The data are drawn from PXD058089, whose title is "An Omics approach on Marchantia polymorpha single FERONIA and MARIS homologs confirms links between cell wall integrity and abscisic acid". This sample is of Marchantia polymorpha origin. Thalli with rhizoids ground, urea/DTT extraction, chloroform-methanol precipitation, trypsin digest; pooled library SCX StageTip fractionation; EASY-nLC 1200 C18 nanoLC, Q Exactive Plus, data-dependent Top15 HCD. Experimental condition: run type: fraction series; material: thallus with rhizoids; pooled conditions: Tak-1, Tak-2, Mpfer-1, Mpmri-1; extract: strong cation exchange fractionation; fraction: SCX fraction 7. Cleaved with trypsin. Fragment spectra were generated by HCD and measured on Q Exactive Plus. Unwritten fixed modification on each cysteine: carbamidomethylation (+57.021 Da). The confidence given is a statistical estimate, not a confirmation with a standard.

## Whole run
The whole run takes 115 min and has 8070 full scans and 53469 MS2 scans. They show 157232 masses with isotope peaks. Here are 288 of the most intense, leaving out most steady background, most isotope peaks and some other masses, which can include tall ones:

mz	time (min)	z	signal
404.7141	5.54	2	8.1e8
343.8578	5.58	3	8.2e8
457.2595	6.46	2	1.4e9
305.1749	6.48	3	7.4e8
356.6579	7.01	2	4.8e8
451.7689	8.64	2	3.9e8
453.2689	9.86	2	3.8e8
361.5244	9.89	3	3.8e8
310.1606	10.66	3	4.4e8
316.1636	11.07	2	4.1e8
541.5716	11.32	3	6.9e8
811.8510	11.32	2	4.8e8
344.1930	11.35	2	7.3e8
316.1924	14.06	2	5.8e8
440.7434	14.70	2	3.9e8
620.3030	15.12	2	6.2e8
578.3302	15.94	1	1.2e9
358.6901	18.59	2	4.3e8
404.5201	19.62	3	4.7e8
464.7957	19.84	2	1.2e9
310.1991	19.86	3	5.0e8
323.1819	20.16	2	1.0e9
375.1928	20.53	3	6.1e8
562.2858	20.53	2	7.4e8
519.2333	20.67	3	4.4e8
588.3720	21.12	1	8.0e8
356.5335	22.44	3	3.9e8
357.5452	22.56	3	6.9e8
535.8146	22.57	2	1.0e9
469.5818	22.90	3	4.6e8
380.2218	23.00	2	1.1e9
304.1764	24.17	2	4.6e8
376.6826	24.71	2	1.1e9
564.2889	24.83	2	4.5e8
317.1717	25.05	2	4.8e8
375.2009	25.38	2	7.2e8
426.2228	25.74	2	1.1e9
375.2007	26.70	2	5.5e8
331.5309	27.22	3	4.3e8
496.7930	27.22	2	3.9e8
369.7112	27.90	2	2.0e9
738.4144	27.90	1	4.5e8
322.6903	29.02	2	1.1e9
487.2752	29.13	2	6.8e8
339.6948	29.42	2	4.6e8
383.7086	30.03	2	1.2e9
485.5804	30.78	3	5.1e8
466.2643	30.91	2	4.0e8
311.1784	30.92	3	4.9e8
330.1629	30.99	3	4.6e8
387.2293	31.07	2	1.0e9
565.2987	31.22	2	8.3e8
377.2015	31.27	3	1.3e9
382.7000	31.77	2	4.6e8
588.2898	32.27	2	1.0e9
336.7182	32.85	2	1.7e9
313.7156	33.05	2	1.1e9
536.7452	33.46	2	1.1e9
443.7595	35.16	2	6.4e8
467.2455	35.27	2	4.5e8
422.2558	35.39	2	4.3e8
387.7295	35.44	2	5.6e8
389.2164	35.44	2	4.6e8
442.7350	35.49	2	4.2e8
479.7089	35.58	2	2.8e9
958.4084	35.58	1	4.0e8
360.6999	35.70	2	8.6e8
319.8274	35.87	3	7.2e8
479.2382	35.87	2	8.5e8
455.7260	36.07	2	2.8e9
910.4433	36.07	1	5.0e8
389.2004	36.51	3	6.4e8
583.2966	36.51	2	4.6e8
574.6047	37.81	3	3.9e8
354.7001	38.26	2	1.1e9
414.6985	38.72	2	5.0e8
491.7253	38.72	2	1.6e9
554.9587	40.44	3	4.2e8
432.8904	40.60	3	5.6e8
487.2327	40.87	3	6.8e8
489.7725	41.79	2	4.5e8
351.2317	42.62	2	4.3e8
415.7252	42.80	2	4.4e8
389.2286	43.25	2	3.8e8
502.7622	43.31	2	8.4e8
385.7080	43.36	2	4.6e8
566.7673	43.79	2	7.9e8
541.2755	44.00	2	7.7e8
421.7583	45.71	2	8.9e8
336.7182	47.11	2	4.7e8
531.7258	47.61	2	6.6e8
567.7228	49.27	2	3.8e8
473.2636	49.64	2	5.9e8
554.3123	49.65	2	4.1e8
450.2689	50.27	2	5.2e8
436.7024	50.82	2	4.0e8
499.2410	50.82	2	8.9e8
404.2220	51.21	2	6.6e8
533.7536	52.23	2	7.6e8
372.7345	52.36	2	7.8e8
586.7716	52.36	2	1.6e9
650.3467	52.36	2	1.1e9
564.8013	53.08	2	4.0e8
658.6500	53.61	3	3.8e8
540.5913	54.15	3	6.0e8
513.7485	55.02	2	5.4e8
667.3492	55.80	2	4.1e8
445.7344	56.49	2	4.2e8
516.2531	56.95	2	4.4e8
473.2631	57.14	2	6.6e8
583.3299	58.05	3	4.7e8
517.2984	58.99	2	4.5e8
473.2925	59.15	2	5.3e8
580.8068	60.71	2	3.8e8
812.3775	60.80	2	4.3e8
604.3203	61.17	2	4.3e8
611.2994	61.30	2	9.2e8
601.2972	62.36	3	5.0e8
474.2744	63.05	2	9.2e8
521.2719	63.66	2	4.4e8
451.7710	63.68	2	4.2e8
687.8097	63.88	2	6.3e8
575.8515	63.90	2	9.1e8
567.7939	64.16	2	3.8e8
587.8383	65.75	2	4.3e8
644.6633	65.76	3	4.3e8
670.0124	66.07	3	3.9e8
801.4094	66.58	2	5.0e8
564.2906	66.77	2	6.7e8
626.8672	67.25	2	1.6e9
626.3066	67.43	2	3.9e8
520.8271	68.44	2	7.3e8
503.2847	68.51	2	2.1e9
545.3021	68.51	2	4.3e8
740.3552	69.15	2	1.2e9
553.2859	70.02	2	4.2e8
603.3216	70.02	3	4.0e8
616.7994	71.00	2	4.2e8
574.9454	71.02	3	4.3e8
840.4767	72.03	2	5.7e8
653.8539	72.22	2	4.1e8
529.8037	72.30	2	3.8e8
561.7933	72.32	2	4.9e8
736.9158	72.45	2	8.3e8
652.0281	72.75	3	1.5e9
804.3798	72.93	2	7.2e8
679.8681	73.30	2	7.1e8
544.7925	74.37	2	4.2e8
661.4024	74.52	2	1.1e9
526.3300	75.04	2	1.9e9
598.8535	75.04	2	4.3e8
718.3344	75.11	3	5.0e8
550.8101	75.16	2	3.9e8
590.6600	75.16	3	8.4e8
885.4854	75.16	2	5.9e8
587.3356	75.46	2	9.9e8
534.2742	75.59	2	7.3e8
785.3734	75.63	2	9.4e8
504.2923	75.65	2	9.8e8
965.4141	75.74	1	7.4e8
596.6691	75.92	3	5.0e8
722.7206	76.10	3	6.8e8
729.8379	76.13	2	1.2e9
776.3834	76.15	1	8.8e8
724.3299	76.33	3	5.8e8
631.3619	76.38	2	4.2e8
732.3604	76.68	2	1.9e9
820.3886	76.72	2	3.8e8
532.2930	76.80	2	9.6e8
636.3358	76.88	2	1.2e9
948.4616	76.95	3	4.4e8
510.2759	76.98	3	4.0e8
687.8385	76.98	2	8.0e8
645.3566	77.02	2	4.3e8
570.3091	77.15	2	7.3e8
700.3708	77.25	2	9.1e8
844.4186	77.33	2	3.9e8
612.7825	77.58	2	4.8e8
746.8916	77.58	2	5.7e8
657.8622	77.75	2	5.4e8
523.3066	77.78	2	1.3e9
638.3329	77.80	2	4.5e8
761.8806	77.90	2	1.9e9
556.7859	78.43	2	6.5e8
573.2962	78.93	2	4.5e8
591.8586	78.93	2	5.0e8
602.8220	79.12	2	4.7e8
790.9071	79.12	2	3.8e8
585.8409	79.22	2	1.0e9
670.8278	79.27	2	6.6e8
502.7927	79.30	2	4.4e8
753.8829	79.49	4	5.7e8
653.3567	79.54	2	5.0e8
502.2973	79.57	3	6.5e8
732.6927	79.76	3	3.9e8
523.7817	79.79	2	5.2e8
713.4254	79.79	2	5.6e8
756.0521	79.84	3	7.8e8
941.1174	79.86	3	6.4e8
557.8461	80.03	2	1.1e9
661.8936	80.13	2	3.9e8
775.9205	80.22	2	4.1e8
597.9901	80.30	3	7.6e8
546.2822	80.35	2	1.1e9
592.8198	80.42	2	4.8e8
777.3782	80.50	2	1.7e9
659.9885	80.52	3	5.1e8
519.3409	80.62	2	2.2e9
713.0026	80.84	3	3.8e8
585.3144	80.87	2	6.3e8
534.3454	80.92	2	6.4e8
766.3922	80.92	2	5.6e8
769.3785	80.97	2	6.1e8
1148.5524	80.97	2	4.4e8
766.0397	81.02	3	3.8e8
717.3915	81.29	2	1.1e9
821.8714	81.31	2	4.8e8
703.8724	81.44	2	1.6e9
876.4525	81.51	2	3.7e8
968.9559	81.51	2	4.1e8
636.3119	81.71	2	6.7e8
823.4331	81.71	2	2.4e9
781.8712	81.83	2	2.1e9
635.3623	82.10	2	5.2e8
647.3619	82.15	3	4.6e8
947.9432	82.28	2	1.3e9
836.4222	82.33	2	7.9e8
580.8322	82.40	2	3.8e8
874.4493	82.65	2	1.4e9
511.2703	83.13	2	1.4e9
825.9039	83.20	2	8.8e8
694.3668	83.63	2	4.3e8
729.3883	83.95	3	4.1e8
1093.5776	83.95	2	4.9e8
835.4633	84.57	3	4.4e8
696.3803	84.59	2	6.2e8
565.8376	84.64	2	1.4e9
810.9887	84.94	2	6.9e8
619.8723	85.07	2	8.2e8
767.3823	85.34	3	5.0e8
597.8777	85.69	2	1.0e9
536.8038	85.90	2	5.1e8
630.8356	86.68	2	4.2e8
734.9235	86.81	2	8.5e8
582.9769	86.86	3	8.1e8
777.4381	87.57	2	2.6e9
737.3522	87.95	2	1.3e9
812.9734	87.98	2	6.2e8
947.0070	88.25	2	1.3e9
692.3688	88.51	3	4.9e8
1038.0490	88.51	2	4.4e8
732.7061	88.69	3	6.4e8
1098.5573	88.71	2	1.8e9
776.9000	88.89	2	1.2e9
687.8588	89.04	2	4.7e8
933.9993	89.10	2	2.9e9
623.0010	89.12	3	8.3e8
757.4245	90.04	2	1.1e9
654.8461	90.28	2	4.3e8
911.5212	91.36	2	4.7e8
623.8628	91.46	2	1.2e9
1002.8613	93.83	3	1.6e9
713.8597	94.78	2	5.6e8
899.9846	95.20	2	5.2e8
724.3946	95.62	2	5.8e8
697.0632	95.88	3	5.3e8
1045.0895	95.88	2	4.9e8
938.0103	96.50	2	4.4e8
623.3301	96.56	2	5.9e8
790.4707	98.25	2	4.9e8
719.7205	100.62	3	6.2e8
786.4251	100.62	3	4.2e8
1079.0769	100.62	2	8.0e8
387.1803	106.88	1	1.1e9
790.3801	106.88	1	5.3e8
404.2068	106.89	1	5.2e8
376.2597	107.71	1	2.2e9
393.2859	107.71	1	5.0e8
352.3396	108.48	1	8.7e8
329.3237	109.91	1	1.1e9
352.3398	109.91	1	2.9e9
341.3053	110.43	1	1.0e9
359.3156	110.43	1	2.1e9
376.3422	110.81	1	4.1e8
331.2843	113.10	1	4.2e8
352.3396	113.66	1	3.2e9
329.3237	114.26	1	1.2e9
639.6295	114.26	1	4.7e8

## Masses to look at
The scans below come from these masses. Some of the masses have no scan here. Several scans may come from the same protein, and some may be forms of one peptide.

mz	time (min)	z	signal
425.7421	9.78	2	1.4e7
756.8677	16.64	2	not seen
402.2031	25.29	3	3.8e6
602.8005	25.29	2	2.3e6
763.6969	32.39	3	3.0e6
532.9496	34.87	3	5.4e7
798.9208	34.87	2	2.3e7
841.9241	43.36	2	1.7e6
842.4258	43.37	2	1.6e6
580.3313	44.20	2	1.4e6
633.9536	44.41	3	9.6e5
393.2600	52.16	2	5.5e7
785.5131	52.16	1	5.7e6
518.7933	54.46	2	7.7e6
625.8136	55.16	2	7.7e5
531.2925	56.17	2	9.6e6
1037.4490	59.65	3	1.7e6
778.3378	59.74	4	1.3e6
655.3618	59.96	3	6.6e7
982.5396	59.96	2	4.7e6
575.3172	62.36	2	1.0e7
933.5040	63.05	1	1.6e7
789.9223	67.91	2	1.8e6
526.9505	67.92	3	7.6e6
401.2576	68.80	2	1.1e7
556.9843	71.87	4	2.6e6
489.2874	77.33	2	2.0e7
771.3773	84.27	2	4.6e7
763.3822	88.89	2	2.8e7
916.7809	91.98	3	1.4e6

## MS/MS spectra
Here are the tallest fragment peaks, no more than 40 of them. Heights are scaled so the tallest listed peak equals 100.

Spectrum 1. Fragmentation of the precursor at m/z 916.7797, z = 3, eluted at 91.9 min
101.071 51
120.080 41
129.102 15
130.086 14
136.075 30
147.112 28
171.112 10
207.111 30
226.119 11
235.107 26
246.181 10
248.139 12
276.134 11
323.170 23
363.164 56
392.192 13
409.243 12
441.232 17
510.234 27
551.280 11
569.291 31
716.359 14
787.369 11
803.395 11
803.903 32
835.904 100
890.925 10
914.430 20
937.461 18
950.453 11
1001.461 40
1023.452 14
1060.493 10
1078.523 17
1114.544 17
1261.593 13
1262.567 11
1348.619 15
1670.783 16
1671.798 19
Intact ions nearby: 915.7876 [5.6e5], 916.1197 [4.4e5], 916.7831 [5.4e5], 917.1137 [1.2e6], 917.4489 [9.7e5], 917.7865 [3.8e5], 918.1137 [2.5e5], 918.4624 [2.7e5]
Sequence: SFQFPTLEQPPQSFLSTM[Oxidation]EQYVK (0.99)
Identified fragments: 101.071 is imm(Q), 120.080 is imm(F), 129.102 is y1-18, 130.086 is y1-17, 136.075 is imm(Y), 147.112 is y1, 207.111 is a2, 226.119 is internal-QP, 235.107 is b2, 246.181 is y2, 248.139 is internal-FQ-28, 276.134 is internal-FQ, 323.170 is internal-QPP, 363.164 is b3, 409.243 is y3, 441.232 is internal-PTLE, 510.234 is b4, 569.291 is internal-PTLEQ, 787.369 is y13^2+, 803.395 is b7-18, 803.903 is y14-64^2+, 835.904 is y14^2+, 890.925 is y15-18^2+, 914.430 is y7, 937.461 is y8-64, 950.453 is b8, 1001.461 is y8, 1060.493 is b9-18, 1078.523 is b9, 1114.544 is y9, 1261.593 is y10, 1348.619 is y11, 1670.783 is y14, 1671.798 is y14 iso1

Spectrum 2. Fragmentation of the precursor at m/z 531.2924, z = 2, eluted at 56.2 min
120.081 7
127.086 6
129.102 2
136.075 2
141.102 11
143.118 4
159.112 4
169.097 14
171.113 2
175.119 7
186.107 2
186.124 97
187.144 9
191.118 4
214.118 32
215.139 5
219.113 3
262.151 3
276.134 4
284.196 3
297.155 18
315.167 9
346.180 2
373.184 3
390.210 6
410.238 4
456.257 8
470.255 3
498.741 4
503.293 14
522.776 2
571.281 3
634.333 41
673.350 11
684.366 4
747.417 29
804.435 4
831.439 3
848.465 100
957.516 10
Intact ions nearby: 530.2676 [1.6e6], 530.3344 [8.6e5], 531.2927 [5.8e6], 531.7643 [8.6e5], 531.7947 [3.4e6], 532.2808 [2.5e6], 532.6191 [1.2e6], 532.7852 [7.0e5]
Sequence: NVTIMLQSR (0.99)
Identified fragments: 175.119 is y1, 186.124 is a2, 187.144 is internal-TI-28, 214.118 is b2, 215.139 is internal-TI, 262.151 is y2, 297.155 is b3-18, 315.167 is b3, 346.180 is internal-TIM, 373.184 is y3-17, 390.210 is y3, 410.238 is b4-18, 503.293 is y4, 522.776 is precursor-17^2+, 634.333 is y5, 747.417 is y6, 831.439 is y7-17, 848.465 is y7

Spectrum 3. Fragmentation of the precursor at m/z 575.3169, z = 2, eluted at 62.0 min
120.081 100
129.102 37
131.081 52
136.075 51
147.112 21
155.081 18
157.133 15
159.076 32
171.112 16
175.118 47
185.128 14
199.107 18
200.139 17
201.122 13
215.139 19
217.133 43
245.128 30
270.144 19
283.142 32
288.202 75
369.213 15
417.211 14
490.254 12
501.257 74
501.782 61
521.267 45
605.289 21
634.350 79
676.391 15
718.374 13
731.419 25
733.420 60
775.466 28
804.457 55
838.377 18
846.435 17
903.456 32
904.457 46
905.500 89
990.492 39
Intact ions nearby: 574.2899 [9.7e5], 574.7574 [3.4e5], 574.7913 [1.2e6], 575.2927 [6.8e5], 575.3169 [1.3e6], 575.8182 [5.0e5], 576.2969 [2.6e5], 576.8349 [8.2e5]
Sequence: FPTAVLSTSAR (0.99)
Identified fragments: 120.081 is imm(F), 131.081 is internal-SA-28, 159.076 is internal-SA, 171.112 is internal-AV, 175.118 is y1, 199.107 is internal-PT, 201.122 is internal-LS, 217.133 is a2, 245.128 is b2, 270.144 is internal-PTA, 369.213 is internal-PTAV, 417.211 is b4, 501.782 is y10^2+, 521.267 is y5, 634.350 is y6, 733.420 is y7, 804.457 is y8, 905.500 is y9

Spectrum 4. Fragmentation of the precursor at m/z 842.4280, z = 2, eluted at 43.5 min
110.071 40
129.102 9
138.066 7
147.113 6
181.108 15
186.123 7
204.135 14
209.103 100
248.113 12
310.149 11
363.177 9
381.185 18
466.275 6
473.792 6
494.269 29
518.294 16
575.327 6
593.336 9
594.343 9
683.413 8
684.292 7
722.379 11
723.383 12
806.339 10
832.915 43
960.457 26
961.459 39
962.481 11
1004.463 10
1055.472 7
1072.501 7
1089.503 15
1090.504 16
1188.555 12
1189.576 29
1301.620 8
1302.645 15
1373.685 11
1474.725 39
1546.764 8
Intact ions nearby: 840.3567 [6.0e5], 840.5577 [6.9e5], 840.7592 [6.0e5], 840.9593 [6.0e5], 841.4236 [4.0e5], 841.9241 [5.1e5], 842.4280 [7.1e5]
Sequence: HATAIVEPTEDGGSIGK as its M+2 isotope (0.99)
Identified fragments: 110.071 is imm(H), 129.102 is y1-18, 147.113 is y1, 181.108 is a2, 186.123 is y2-18, 204.135 is y2, 209.103 is b2, 310.149 is b3, 363.177 is b4-18, 381.185 is b4, 466.275 is a5, 494.269 is b5, 518.294 is y6, 575.327 is b6-18, 593.336 is b6, 594.343 is b6 iso1, 722.379 is b7, 723.383 is b7 iso1, 832.915 is precursor-17^2+, 960.457 is y10, 961.459 is y10 iso1, 1089.503 is y11, 1090.504 is y11 iso1, 1188.555 is y12

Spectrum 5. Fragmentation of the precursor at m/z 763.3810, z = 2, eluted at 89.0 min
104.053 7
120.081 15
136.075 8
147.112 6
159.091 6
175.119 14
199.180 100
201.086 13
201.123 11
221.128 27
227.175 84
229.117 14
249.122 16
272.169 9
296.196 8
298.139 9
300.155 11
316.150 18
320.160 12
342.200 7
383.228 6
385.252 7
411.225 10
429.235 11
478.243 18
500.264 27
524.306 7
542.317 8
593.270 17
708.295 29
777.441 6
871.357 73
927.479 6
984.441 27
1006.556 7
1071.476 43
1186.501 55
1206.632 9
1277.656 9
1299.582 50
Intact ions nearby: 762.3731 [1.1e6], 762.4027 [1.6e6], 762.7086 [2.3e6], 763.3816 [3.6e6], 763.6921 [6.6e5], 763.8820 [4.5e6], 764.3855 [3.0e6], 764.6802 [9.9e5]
Sequence: LLLDSLYDDAMTR (0.99)
Identified fragments: 104.053 is imm(M), 136.075 is imm(Y), 175.119 is y1, 199.180 is a2, 201.123 is internal-SL, 227.175 is b2, 229.117 is internal-LD, 298.139 is internal-LDS-18, 316.150 is internal-LDS, 342.200 is internal-LLD, 429.235 is internal-LLDS, 478.243 is y4, 524.306 is b5-18, 542.317 is b5, 593.270 is y5, 708.295 is y6, 871.357 is y7, 984.441 is y8, 1071.476 is y9, 1186.501 is y10, 1299.582 is y11

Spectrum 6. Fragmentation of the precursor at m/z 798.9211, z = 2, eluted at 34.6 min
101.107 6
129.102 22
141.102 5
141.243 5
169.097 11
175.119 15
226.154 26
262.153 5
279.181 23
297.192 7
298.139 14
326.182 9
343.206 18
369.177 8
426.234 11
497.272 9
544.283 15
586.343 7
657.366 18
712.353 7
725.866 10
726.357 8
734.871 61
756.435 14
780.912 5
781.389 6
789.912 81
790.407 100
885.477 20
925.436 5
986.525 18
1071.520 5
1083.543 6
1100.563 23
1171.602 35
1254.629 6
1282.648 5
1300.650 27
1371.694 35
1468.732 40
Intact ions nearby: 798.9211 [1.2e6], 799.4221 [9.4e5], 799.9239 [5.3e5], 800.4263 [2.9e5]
Sequence: KPAEANTEVLSNPAR (0.99)
Identified fragments: 101.107 is a1, 141.102 is internal-PA-28, 169.097 is internal-PA, 175.119 is y1, 226.154 is b2, 279.181 is b3-18, 297.192 is b3, 298.139 is internal-PAE, 326.182 is y3-17, 343.206 is y3, 369.177 is internal-PAEA, 426.234 is b4, 497.272 is b5, 544.283 is y5, 657.366 is y6, 725.866 is y14-18^2+, 726.357 is y14-17^2+, 734.871 is y14^2+, 756.435 is y7, 789.912 is precursor-18^2+, 790.407 is precursor-17^2+, 885.477 is y8, 986.525 is y9, 1083.543 is y10-17, 1100.563 is y10, 1171.602 is y11, 1254.629 is b12, 1300.650 is y12, 1371.694 is y13, 1468.732 is y14

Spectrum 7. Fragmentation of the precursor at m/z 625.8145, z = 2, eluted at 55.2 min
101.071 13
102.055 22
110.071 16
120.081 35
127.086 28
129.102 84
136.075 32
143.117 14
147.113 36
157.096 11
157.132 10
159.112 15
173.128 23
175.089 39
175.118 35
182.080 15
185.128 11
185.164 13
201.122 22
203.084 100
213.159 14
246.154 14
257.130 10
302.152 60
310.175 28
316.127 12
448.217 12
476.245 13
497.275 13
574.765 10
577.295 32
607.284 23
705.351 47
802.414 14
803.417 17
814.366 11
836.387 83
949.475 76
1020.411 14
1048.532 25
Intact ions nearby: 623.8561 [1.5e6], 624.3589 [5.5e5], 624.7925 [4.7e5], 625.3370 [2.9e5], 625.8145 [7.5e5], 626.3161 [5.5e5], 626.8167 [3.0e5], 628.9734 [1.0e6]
Sequence: AMVLMQTTEAR (0.99)
Identified fragments: 101.071 is imm(Q), 102.055 is imm(E), 175.089 is a2, 175.118 is y1, 185.164 is internal-VL-28, 203.084 is b2, 213.159 is internal-VL, 246.154 is y2, 302.152 is b3, 476.245 is y4, 577.295 is y5, 705.351 is y6, 836.387 is y7, 949.475 is y8, 1048.532 is y9

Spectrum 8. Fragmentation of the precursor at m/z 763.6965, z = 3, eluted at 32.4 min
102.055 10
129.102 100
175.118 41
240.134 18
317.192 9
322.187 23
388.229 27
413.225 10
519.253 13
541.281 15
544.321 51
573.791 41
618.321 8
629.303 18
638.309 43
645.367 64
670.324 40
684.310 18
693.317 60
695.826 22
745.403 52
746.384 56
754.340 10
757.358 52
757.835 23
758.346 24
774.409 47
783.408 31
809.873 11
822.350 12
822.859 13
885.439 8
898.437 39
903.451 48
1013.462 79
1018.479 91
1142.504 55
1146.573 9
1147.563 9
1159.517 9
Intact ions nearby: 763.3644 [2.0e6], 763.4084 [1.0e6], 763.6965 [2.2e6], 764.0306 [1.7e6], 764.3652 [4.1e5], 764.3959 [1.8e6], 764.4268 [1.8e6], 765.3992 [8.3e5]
Sequence: RQQQEIDDEKDEETGVAAAR as its M+1 isotope (0.99)
Identified fragments: 102.055 is imm(E), 175.118 is y1, 317.192 is y3, 388.229 is y4, 413.225 is b3, 541.281 is b4, 544.321 is y6, 573.791 is y11^2+, 629.303 is y12-18^2+, 638.309 is y12^2+, 645.367 is y7, 670.324 is b5, 684.310 is b11-18^2+, 693.317 is b11^2+, 695.826 is y13^2+, 757.358 is precursor-18^3+, 757.835 is b12^2+, 774.409 is y8, 783.408 is b6, 809.873 is y15^2+, 885.439 is y9-18, 898.437 is b7, 903.451 is y9, 1013.462 is b8, 1018.479 is y10, 1142.504 is b9, 1146.573 is y11

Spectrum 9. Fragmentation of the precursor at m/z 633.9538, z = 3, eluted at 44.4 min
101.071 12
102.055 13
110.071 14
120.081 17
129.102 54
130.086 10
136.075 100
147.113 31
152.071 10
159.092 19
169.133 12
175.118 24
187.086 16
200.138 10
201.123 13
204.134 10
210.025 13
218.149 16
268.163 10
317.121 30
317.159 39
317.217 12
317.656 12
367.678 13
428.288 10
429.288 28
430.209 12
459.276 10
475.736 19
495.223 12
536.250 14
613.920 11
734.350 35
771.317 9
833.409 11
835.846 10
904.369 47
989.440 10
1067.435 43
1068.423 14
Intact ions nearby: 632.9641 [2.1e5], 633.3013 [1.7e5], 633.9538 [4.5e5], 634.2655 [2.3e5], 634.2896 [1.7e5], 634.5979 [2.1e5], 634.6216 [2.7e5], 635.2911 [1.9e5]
Sequence: KMQEEEEYVTPGMSNK (0.90)
Identified fragments: 101.071 is imm(Q), 102.055 is imm(E), 129.102 is y1-18, 130.086 is y1-17, 136.075 is imm(Y), 147.113 is y1, 201.123 is internal-VT, 367.678 is y7^2+, 536.250 is y5, 734.350 is y7, 904.369 is b7, 1067.435 is b8

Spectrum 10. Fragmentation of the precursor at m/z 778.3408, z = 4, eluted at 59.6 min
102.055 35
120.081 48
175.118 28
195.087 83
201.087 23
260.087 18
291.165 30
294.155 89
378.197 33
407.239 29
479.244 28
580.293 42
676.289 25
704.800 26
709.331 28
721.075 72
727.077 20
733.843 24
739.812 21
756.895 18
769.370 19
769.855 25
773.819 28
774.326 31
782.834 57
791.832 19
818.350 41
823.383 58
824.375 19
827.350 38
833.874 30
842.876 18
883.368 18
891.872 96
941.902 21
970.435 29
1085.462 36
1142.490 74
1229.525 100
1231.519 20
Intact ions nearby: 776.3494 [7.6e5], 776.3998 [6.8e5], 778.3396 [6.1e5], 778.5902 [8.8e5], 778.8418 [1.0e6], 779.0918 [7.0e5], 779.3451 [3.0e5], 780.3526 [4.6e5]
Sequence: GHVLGGSS[Phospho]PGHADVGSSAEVSGDFNETTSSGK (0.75); GHVLGGS[Phospho]SPGHADVGSSAEVSGDFNETTSSGK (0.25)
Identified fragments, assuming the first: 102.055 is imm(E), 120.081 is imm(F), 195.087 is b2, 201.087 is internal-AE, 260.087 is internal-SGD, 291.165 is y3, 294.155 is b3, 378.197 is y4, 407.239 is b4, 479.244 is y5, 580.293 is y6, 676.289 is b14^2+, 704.800 is b15^2+, 709.331 is y7, 782.834 is b17-18^2+, 791.832 is b17^2+, 818.350 is b18-18^2+, 823.383 is y8, 827.350 is b18^2+, 842.876 is b19-98^2+, 891.872 is b19^2+, 970.435 is y9, 1085.462 is y10, 1142.490 is y11, 1229.525 is y12

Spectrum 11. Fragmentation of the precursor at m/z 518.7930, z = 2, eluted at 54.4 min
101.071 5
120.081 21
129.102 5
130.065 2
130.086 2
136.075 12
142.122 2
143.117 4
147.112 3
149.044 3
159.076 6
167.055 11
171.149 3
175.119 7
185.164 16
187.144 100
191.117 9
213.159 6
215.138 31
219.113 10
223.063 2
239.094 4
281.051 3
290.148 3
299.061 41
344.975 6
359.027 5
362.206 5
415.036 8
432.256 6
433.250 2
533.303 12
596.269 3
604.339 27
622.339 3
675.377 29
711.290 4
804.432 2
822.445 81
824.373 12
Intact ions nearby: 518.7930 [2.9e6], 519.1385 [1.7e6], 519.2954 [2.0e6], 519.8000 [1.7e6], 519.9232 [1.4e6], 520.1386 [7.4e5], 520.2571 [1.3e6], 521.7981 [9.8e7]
Sequence: TIFAATSVAR (0.99)
Identified fragments: 120.081 is imm(F), 175.119 is y1, 187.144 is a2, 191.117 is internal-FA-28, 215.138 is b2, 219.113 is internal-FA, 290.148 is internal-FAA, 362.206 is b3, 432.256 is y4, 533.303 is y5, 604.339 is y6, 675.377 is y7, 804.432 is y8-18, 822.445 is y8

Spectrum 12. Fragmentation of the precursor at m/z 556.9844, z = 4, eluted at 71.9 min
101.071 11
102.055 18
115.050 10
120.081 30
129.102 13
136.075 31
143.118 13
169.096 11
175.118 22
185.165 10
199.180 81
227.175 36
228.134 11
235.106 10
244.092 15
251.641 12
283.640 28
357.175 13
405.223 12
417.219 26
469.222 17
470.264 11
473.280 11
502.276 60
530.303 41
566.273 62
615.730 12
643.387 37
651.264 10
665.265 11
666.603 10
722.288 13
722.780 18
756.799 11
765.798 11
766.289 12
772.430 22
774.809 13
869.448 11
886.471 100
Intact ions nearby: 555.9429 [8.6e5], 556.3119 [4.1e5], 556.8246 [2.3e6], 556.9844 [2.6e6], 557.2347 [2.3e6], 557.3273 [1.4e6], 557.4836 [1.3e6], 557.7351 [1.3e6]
Sequence: unknown
Seems to contain ions of: LLNELLNQR [z=2] - 175.118 is y1, 227.175 is b2, 417.219 is y3, 470.264 is b4, 530.303 is y4, 643.387 is y5, 772.430 is y6, 886.471 is y7

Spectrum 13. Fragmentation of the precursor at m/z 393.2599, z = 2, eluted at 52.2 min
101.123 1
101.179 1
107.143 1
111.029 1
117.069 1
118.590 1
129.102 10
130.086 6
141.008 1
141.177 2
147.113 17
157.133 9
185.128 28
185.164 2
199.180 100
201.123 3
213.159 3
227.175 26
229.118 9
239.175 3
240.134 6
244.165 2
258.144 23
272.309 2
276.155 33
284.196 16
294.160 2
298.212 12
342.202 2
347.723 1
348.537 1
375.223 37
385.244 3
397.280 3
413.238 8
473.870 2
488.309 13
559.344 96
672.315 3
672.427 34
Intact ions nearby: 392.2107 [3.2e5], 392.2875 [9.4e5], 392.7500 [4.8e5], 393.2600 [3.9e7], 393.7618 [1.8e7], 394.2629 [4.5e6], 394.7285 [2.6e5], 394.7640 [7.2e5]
Sequence: LLAIVEK (0.85); LLALVEK (0.10)
Identified fragments, assuming the first: 129.102 is y1-18, 130.086 is y1-17, 147.113 is y1, 157.133 is internal-LA-28, 185.128 is internal-LA, 185.164 is internal-IV-28, 199.180 is a2, 201.123 is internal-VE-28, 213.159 is internal-IV, 227.175 is b2, 229.118 is internal-VE, 258.144 is y2-18, 276.155 is y2, 284.196 is internal-AIV, 298.212 is b3, 342.202 is internal-IVE, 375.223 is y3, 397.280 is internal-LAIV, 413.238 is internal-AIVE, 488.309 is y4, 559.344 is y5, 672.427 is y6

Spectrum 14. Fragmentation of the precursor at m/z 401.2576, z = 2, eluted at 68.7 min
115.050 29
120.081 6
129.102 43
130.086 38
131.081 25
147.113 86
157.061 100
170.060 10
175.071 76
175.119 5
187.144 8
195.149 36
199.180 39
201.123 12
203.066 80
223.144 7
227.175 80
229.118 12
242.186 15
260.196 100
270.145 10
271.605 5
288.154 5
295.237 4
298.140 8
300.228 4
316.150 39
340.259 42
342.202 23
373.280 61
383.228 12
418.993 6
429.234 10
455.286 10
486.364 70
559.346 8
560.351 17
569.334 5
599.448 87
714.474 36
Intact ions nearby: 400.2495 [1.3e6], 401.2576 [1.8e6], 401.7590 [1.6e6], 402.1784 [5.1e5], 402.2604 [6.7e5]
Sequence: SDLLILK (0.75); SDLLIIK (0.20)
Identified fragments, assuming the first: 129.102 is y1-18, 130.086 is y1-17, 147.113 is y1, 175.071 is a2, 199.180 is internal-LL-28, 201.123 is internal-DL-28, 203.066 is b2, 227.175 is internal-LL, 229.118 is internal-DL, 242.186 is y2-18, 260.196 is y2, 288.154 is a3, 298.140 is b3-18, 300.228 is y5^2+, 316.150 is b3, 340.259 is internal-LLI, 342.202 is internal-DLL, 373.280 is y3, 429.234 is b4, 455.286 is internal-DLLI, 486.364 is y4, 599.448 is y5, 714.474 is y6

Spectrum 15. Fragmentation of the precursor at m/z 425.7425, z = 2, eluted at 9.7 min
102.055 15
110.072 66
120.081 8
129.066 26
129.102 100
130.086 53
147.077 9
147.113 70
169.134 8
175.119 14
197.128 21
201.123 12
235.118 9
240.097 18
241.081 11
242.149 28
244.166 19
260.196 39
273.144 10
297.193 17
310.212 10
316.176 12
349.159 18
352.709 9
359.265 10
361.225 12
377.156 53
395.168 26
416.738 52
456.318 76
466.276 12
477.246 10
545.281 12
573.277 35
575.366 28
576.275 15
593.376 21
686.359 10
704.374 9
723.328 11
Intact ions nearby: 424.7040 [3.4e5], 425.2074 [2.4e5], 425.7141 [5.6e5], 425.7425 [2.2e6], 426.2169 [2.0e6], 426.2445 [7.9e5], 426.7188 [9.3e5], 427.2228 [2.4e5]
Sequence: EQHPVLK (0.99)
Identified fragments: 102.055 is a1, 110.072 is imm(H), 129.102 is y1-18, 130.086 is y1-17, 147.113 is y1, 169.134 is internal-PV-28, 197.128 is internal-PV, 235.118 is internal-HP, 240.097 is b2-18, 241.081 is b2-17, 260.196 is y2, 297.193 is y5^2+, 310.212 is internal-PVL, 352.709 is y6-17^2+, 359.265 is y3, 361.225 is y6^2+, 377.156 is b3-18, 395.168 is b3, 416.738 is precursor-18^2+, 456.318 is y4, 573.277 is b5-18, 593.376 is y5, 686.359 is b6-18, 704.374 is b6

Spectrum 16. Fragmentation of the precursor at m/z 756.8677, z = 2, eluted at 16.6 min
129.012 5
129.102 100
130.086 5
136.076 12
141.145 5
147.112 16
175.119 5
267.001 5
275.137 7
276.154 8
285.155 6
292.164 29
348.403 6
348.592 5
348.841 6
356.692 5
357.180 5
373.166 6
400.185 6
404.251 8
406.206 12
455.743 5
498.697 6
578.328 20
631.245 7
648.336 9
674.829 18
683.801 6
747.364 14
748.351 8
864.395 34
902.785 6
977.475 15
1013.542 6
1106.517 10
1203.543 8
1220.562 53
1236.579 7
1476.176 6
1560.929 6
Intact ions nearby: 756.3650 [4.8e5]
Sequence: YKNELSEEDKEK as its M+1 isotope (0.99)
Identified fragments: 129.102 is y1-18, 130.086 is y1-17, 136.076 is imm(Y), 147.112 is y1, 275.137 is b2-17, 276.154 is y2, 292.164 is b2, 404.251 is y3, 406.206 is b3, 648.336 is b5, 674.829 is y11^2+, 747.364 is precursor-18^2+, 977.475 is y8, 1106.517 is y9, 1203.543 is y10-17, 1220.562 is y10, 1236.579 is b10

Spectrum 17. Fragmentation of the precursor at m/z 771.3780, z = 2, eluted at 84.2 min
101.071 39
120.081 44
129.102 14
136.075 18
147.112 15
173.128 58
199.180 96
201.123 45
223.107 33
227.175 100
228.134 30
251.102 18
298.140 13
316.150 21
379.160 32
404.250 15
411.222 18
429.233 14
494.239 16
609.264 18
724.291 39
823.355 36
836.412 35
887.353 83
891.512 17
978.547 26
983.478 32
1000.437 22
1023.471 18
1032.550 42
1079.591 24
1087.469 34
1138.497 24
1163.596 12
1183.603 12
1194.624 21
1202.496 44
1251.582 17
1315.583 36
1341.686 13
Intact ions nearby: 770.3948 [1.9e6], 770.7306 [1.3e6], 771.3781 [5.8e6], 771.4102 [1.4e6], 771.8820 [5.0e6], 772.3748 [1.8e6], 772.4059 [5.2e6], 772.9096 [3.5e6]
Compared with scan 5, this peptide measures about 15.99 Da heavier. The peaks in common include that scan's b2. Shifted by that mass: scan 5's y4 to 494.239, y5 to 609.264, y6 to 724.291, y7 to 887.353, y8 to 1000.437.
Sequence: LLLDSLYDDAM[Oxidation]TR (0.99)
Identified fragments: 136.075 is imm(Y), 173.128 is internal-SL-28, 199.180 is a2, 201.123 is internal-SL, 227.175 is b2, 298.140 is internal-LDS-18, 316.150 is internal-LDS, 429.233 is internal-LLDS, 494.239 is y4, 609.264 is y5, 724.291 is y6, 823.355 is y7-64, 887.353 is y7, 1000.437 is y8, 1023.471 is y9-64, 1087.469 is y9, 1138.497 is y10-64, 1202.496 is y10, 1251.582 is y11-64, 1315.583 is y11

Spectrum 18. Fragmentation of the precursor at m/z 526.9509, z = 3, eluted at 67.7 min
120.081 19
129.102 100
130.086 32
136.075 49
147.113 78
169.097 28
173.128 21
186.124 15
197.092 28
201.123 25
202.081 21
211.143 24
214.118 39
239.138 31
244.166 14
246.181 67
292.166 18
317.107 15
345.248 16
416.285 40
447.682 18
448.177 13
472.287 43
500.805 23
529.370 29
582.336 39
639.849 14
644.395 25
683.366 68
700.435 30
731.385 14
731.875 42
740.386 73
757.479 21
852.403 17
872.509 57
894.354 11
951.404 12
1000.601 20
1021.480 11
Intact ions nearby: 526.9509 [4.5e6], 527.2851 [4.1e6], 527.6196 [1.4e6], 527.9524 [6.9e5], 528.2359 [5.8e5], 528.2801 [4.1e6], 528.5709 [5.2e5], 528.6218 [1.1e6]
Sequence: VNSDYKDLDIAVVK (0.99)
Identified fragments: 129.102 is y1-18, 130.086 is y1-17, 136.075 is imm(Y), 147.113 is y1, 173.128 is y3^2+, 186.124 is a2, 197.092 is b2-17, 202.081 is internal-NS, 214.118 is b2, 246.181 is y2, 292.166 is internal-YK, 317.107 is internal-NSD, 345.248 is y3, 416.285 is y4, 500.805 is y9^2+, 529.370 is y5, 582.336 is y10^2+, 639.849 is y11^2+, 644.395 is y6, 683.366 is y12^2+, 731.385 is y13-18^2+, 731.875 is y13-17^2+, 740.386 is y13^2+, 757.479 is y7, 872.509 is y8, 1000.601 is y9

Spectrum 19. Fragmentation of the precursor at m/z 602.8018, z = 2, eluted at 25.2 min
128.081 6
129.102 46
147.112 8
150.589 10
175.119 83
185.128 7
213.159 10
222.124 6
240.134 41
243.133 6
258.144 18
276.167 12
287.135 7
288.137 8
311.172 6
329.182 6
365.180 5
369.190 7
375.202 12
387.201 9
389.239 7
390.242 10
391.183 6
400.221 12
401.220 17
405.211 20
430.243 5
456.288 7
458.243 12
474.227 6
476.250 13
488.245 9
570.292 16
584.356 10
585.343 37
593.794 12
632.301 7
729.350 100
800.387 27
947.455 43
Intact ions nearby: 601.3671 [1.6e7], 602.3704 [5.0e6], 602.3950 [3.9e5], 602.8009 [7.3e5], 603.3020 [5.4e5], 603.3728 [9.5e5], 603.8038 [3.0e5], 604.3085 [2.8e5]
Sequence: EKFAPASPSDR (0.99)
Identified fragments: 175.119 is y1, 240.134 is b2-18, 258.144 is b2, 365.180 is y7^2+, 387.201 is b3-18, 405.211 is b3, 458.243 is b4-18, 474.227 is y4, 476.250 is b4, 593.794 is precursor-18^2+, 632.301 is y6, 729.350 is y7, 800.387 is y8, 947.455 is y9

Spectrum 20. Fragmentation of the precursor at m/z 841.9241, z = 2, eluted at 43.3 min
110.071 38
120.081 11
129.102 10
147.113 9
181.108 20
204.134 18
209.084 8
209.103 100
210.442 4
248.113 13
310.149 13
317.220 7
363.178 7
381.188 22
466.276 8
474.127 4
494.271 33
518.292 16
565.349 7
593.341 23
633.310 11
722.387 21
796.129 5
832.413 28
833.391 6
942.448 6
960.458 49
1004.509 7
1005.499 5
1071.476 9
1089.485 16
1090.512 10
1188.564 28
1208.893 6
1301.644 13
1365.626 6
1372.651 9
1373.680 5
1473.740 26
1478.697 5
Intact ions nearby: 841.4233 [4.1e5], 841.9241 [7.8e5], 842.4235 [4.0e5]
Sequence: HATAIVEPTEDGGSIGK as its M+1 isotope (0.99)
Identified fragments: 110.071 is imm(H), 129.102 is y1-18, 147.113 is y1, 181.108 is a2, 204.134 is y2, 209.103 is b2, 310.149 is b3, 317.220 is y3, 363.178 is b4-18, 381.188 is b4, 466.276 is a5, 494.271 is b5, 518.292 is y6, 593.341 is b6, 633.310 is y7, 722.387 is b7, 832.413 is precursor-18^2+, 942.448 is y10-18, 960.458 is y10, 1071.476 is y11-18, 1089.485 is y11, 1188.564 is y12, 1301.644 is y13, 1365.626 is b14, 1473.740 is y15, 1478.697 is b15

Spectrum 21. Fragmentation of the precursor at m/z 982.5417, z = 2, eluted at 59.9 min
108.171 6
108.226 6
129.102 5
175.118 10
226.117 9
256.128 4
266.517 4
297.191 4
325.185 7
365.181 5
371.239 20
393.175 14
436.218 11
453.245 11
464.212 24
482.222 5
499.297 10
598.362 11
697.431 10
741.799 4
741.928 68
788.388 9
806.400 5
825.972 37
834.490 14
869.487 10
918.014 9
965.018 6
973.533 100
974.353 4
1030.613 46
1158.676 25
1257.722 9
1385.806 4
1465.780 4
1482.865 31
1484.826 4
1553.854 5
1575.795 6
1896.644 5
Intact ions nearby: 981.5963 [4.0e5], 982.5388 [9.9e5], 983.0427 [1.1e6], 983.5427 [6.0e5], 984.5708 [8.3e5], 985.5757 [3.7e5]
Sequence: EPSPAPQVQPVHVVQPVR (0.99)
Identified fragments: 175.118 is y1, 226.117 is internal-PQ, 256.128 is internal-SPA, 325.185 is internal-PQV, 371.239 is y3, 393.175 is b4-18, 453.245 is internal-PQVQ, 464.212 is b5-18, 482.222 is b5, 499.297 is y4, 598.362 is y5, 697.431 is y6, 741.928 is y13^2+, 788.388 is b8-18, 806.400 is b8, 825.972 is y15^2+, 834.490 is y7, 869.487 is y16^2+, 918.014 is y17^2+, 973.533 is precursor-18^2+, 1030.613 is y9, 1158.676 is y10, 1385.806 is y12, 1465.780 is b14

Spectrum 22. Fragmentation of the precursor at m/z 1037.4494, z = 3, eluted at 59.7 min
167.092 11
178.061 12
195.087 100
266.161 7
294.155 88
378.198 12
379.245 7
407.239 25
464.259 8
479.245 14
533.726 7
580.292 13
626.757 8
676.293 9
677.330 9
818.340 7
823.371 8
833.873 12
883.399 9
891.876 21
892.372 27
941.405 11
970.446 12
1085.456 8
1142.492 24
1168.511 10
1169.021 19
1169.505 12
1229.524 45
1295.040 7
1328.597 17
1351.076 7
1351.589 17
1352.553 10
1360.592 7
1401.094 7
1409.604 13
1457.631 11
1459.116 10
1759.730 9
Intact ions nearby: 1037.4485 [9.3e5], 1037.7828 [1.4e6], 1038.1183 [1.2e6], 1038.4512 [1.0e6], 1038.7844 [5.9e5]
Sequence: GHVLGGSS[Phospho]PGHADVGSSAEVSGDFNETTSSGK (0.80); GHVLGGS[Phospho]SPGHADVGSSAEVSGDFNETTSSGK (0.15)
Identified fragments, assuming the first: 167.092 is a2, 195.087 is b2, 266.161 is a3, 294.155 is b3, 378.198 is y4, 379.245 is a4, 407.239 is b4, 464.259 is b5, 479.245 is y5, 533.726 is b11^2+, 580.292 is y6, 626.757 is b13^2+, 676.293 is b14^2+, 677.330 is b8-98, 818.340 is b18-18^2+, 823.371 is y8, 891.876 is b19^2+, 892.372 is b19^2+ iso1, 941.405 is b20^2+, 970.446 is y9, 1142.492 is y11, 1168.511 is y24^2+, 1169.021 is y24^2+ iso1, 1229.524 is y12, 1328.597 is y13, 1351.589 is b14, 1352.553 is y28^2+, 1457.631 is y14

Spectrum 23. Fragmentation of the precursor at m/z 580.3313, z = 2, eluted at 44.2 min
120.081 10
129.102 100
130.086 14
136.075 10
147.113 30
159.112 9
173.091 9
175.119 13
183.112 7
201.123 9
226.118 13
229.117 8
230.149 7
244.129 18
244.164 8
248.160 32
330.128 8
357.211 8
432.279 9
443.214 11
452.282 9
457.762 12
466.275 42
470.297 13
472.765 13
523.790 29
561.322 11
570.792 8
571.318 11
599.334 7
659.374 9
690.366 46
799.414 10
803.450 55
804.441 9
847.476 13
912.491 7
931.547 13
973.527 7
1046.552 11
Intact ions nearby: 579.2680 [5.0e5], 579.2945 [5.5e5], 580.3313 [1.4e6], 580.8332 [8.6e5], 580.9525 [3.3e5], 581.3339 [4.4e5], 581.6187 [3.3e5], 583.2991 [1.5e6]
Sequence: LDKLEEAITK (0.99)
Identified fragments: 129.102 is y1-18, 130.086 is y1-17, 147.113 is y1, 201.123 is a2, 229.117 is b2, 230.149 is y2-18, 244.129 is internal-DK, 248.160 is y2, 330.128 is internal-EEA, 357.211 is b3, 432.279 is y4, 443.214 is internal-LEEA, 452.282 is b4-18, 457.762 is y8-17^2+, 466.275 is y8^2+, 470.297 is b4, 523.790 is y9^2+, 561.322 is y5, 571.318 is precursor-18^2+, 599.334 is b5, 690.366 is y6, 799.414 is b7, 803.450 is y7, 912.491 is b8, 931.547 is y8, 1046.552 is y9

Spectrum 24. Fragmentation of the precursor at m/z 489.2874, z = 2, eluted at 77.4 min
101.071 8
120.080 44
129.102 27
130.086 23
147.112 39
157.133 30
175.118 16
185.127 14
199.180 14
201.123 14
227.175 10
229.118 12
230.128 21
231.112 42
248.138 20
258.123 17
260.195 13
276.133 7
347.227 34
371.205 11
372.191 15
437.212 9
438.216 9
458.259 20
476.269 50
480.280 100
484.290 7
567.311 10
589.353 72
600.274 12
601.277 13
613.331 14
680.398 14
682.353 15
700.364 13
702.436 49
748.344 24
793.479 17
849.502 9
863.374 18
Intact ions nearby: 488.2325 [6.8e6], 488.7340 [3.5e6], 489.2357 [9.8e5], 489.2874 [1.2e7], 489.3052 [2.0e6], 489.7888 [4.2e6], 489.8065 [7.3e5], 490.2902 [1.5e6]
Sequence: QFLLESLK (0.99)
Identified fragments: 101.071 is a1, 120.080 is imm(F), 129.102 is y1-18, 130.086 is y1-17, 147.112 is y1, 199.180 is internal-LL-28, 201.123 is internal-SL, 227.175 is internal-LL, 230.128 is y4-17^2+, 248.138 is a2, 258.123 is b2-18, 260.195 is y2, 276.133 is b2, 347.227 is y3, 371.205 is b3-18, 372.191 is b3-17, 458.259 is y4-18, 476.269 is y4, 480.280 is precursor-18^2+, 484.290 is b4-18, 589.353 is y5, 613.331 is b5-18, 700.364 is b6-18, 702.436 is y6, 849.502 is y7

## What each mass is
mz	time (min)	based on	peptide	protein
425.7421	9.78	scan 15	EQHPVLK	26S proteasome non-ATPase regulatory subunit 1 homolog (A0A176VH78)
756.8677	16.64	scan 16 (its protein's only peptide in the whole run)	YKNELSEEDKEK as its M+1 isotope	Bystin (A0A176WF81) (rests on one peptide)
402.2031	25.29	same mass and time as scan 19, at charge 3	EKFAPASPSDR	26S proteasome non-ATPase regulatory subunit 1 homolog (A0A176VH78)
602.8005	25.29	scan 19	EKFAPASPSDR	26S proteasome non-ATPase regulatory subunit 1 homolog (A0A176VH78)
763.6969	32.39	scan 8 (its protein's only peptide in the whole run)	RQQQEIDDEKDEETGVAAAR as its M+1 isotope	Bystin (A0A176WF81) (rests on one peptide)
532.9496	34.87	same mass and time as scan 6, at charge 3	KPAEANTEVLSNPAR	26S proteasome non-ATPase regulatory subunit 1 homolog (A0A176VH78)
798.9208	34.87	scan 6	KPAEANTEVLSNPAR	26S proteasome non-ATPase regulatory subunit 1 homolog (A0A176VH78)
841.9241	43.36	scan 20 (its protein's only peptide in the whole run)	HATAIVEPTEDGGSIGK as its M+1 isotope	ER membrane protein complex subunit 1 (A0A176VXH6) (rests on one peptide)
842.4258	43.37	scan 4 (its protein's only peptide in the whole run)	HATAIVEPTEDGGSIGK as its M+2 isotope	ER membrane protein complex subunit 1 (A0A176VXH6) (rests on one peptide)
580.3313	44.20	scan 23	LDKLEEAITK	26S proteasome non-ATPase regulatory subunit 1 homolog (A0A176VH78)
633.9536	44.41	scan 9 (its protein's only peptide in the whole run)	KMQEEEEYVTPGMSNK	Bystin (A0A176WF81) (rests on one peptide)
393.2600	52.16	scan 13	LLAIVEK	26S proteasome non-ATPase regulatory subunit 1 homolog (A0A176VH78)
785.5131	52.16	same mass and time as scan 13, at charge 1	LLAIVEK	26S proteasome non-ATPase regulatory subunit 1 homolog (A0A176VH78)
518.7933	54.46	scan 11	TIFAATSVAR	ENTH domain-containing protein (A0A2R6WND7)
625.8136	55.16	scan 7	AMVLMQTTEAR	26S proteasome non-ATPase regulatory subunit 1 homolog (A0A176VH78)
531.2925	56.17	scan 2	NVTIMLQSR	26S proteasome non-ATPase regulatory subunit 1 homolog (A0A176VH78)
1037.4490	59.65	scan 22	GHVLGGSS[Phospho]PGHADVGSSAEVSGDFNETTSSGK (site uncertain)	26S proteasome non-ATPase regulatory subunit 1 homolog (A0A176VH78)
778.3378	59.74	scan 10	GHVLGGSS[Phospho]PGHADVGSSAEVSGDFNETTSSGK (site uncertain)	26S proteasome non-ATPase regulatory subunit 1 homolog (A0A176VH78)
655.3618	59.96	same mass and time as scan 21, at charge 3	EPSPAPQVQPVHVVQPVR	26S proteasome non-ATPase regulatory subunit 1 homolog (A0A176VH78)
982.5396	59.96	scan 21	EPSPAPQVQPVHVVQPVR	26S proteasome non-ATPase regulatory subunit 1 homolog (A0A176VH78)
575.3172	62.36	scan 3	FPTAVLSTSAR	26S proteasome non-ATPase regulatory subunit 1 homolog (A0A176VH78)
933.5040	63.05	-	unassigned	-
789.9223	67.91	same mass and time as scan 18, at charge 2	VNSDYKDLDIAVVK	ENTH domain-containing protein (A0A2R6WND7)
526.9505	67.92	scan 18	VNSDYKDLDIAVVK	ENTH domain-containing protein (A0A2R6WND7)
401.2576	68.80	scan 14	SDLLILK (I or L uncertain)	26S proteasome non-ATPase regulatory subunit 1 homolog (A0A176VH78)
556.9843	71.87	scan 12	unassigned	-
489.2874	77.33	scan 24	QFLLESLK	26S proteasome non-ATPase regulatory subunit 1 homolog (A0A176VH78)
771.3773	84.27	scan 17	LLLDSLYDDAM[Oxidation]TR	ENTH domain-containing protein (A0A2R6WND7)
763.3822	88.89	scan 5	LLLDSLYDDAMTR	ENTH domain-containing protein (A0A2R6WND7)
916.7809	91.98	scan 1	SFQFPTLEQPPQSFLSTM[Oxidation]EQYVK	ENTH domain-containing protein (A0A2R6WND7)

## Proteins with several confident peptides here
- Scans 1, 5, 11, 17 and 18: 4 peptides of ENTH domain-containing protein (MARPO_0072s0094, A0A2R6WND7). These scans cover residues 28-41, 57-66, 282-304 and 460-472 of its 591 residues.
- Scans 2, 3, 6, 7, 10, 13, 14, 15, 19, 21, 22, 23 and 24: 12 peptides of 26S proteasome non-ATPase regulatory subunit 1 homolog (AXG93_2458s1040, A0A176VH78). These scans cover residues 20-30, 67-73, 182-188, 212-221, 385-402, 453-459, 567-574, 799-809, 850-858, 935-945, 958-989 and 1003-1017 of its 1105 residues.
- Scans 8, 9 and 16: 3 peptides of Bystin (AXG93_4874s1020, A0A176WF81). These scans cover residues 56-71, 78-97 and 399-410 of its 478 residues.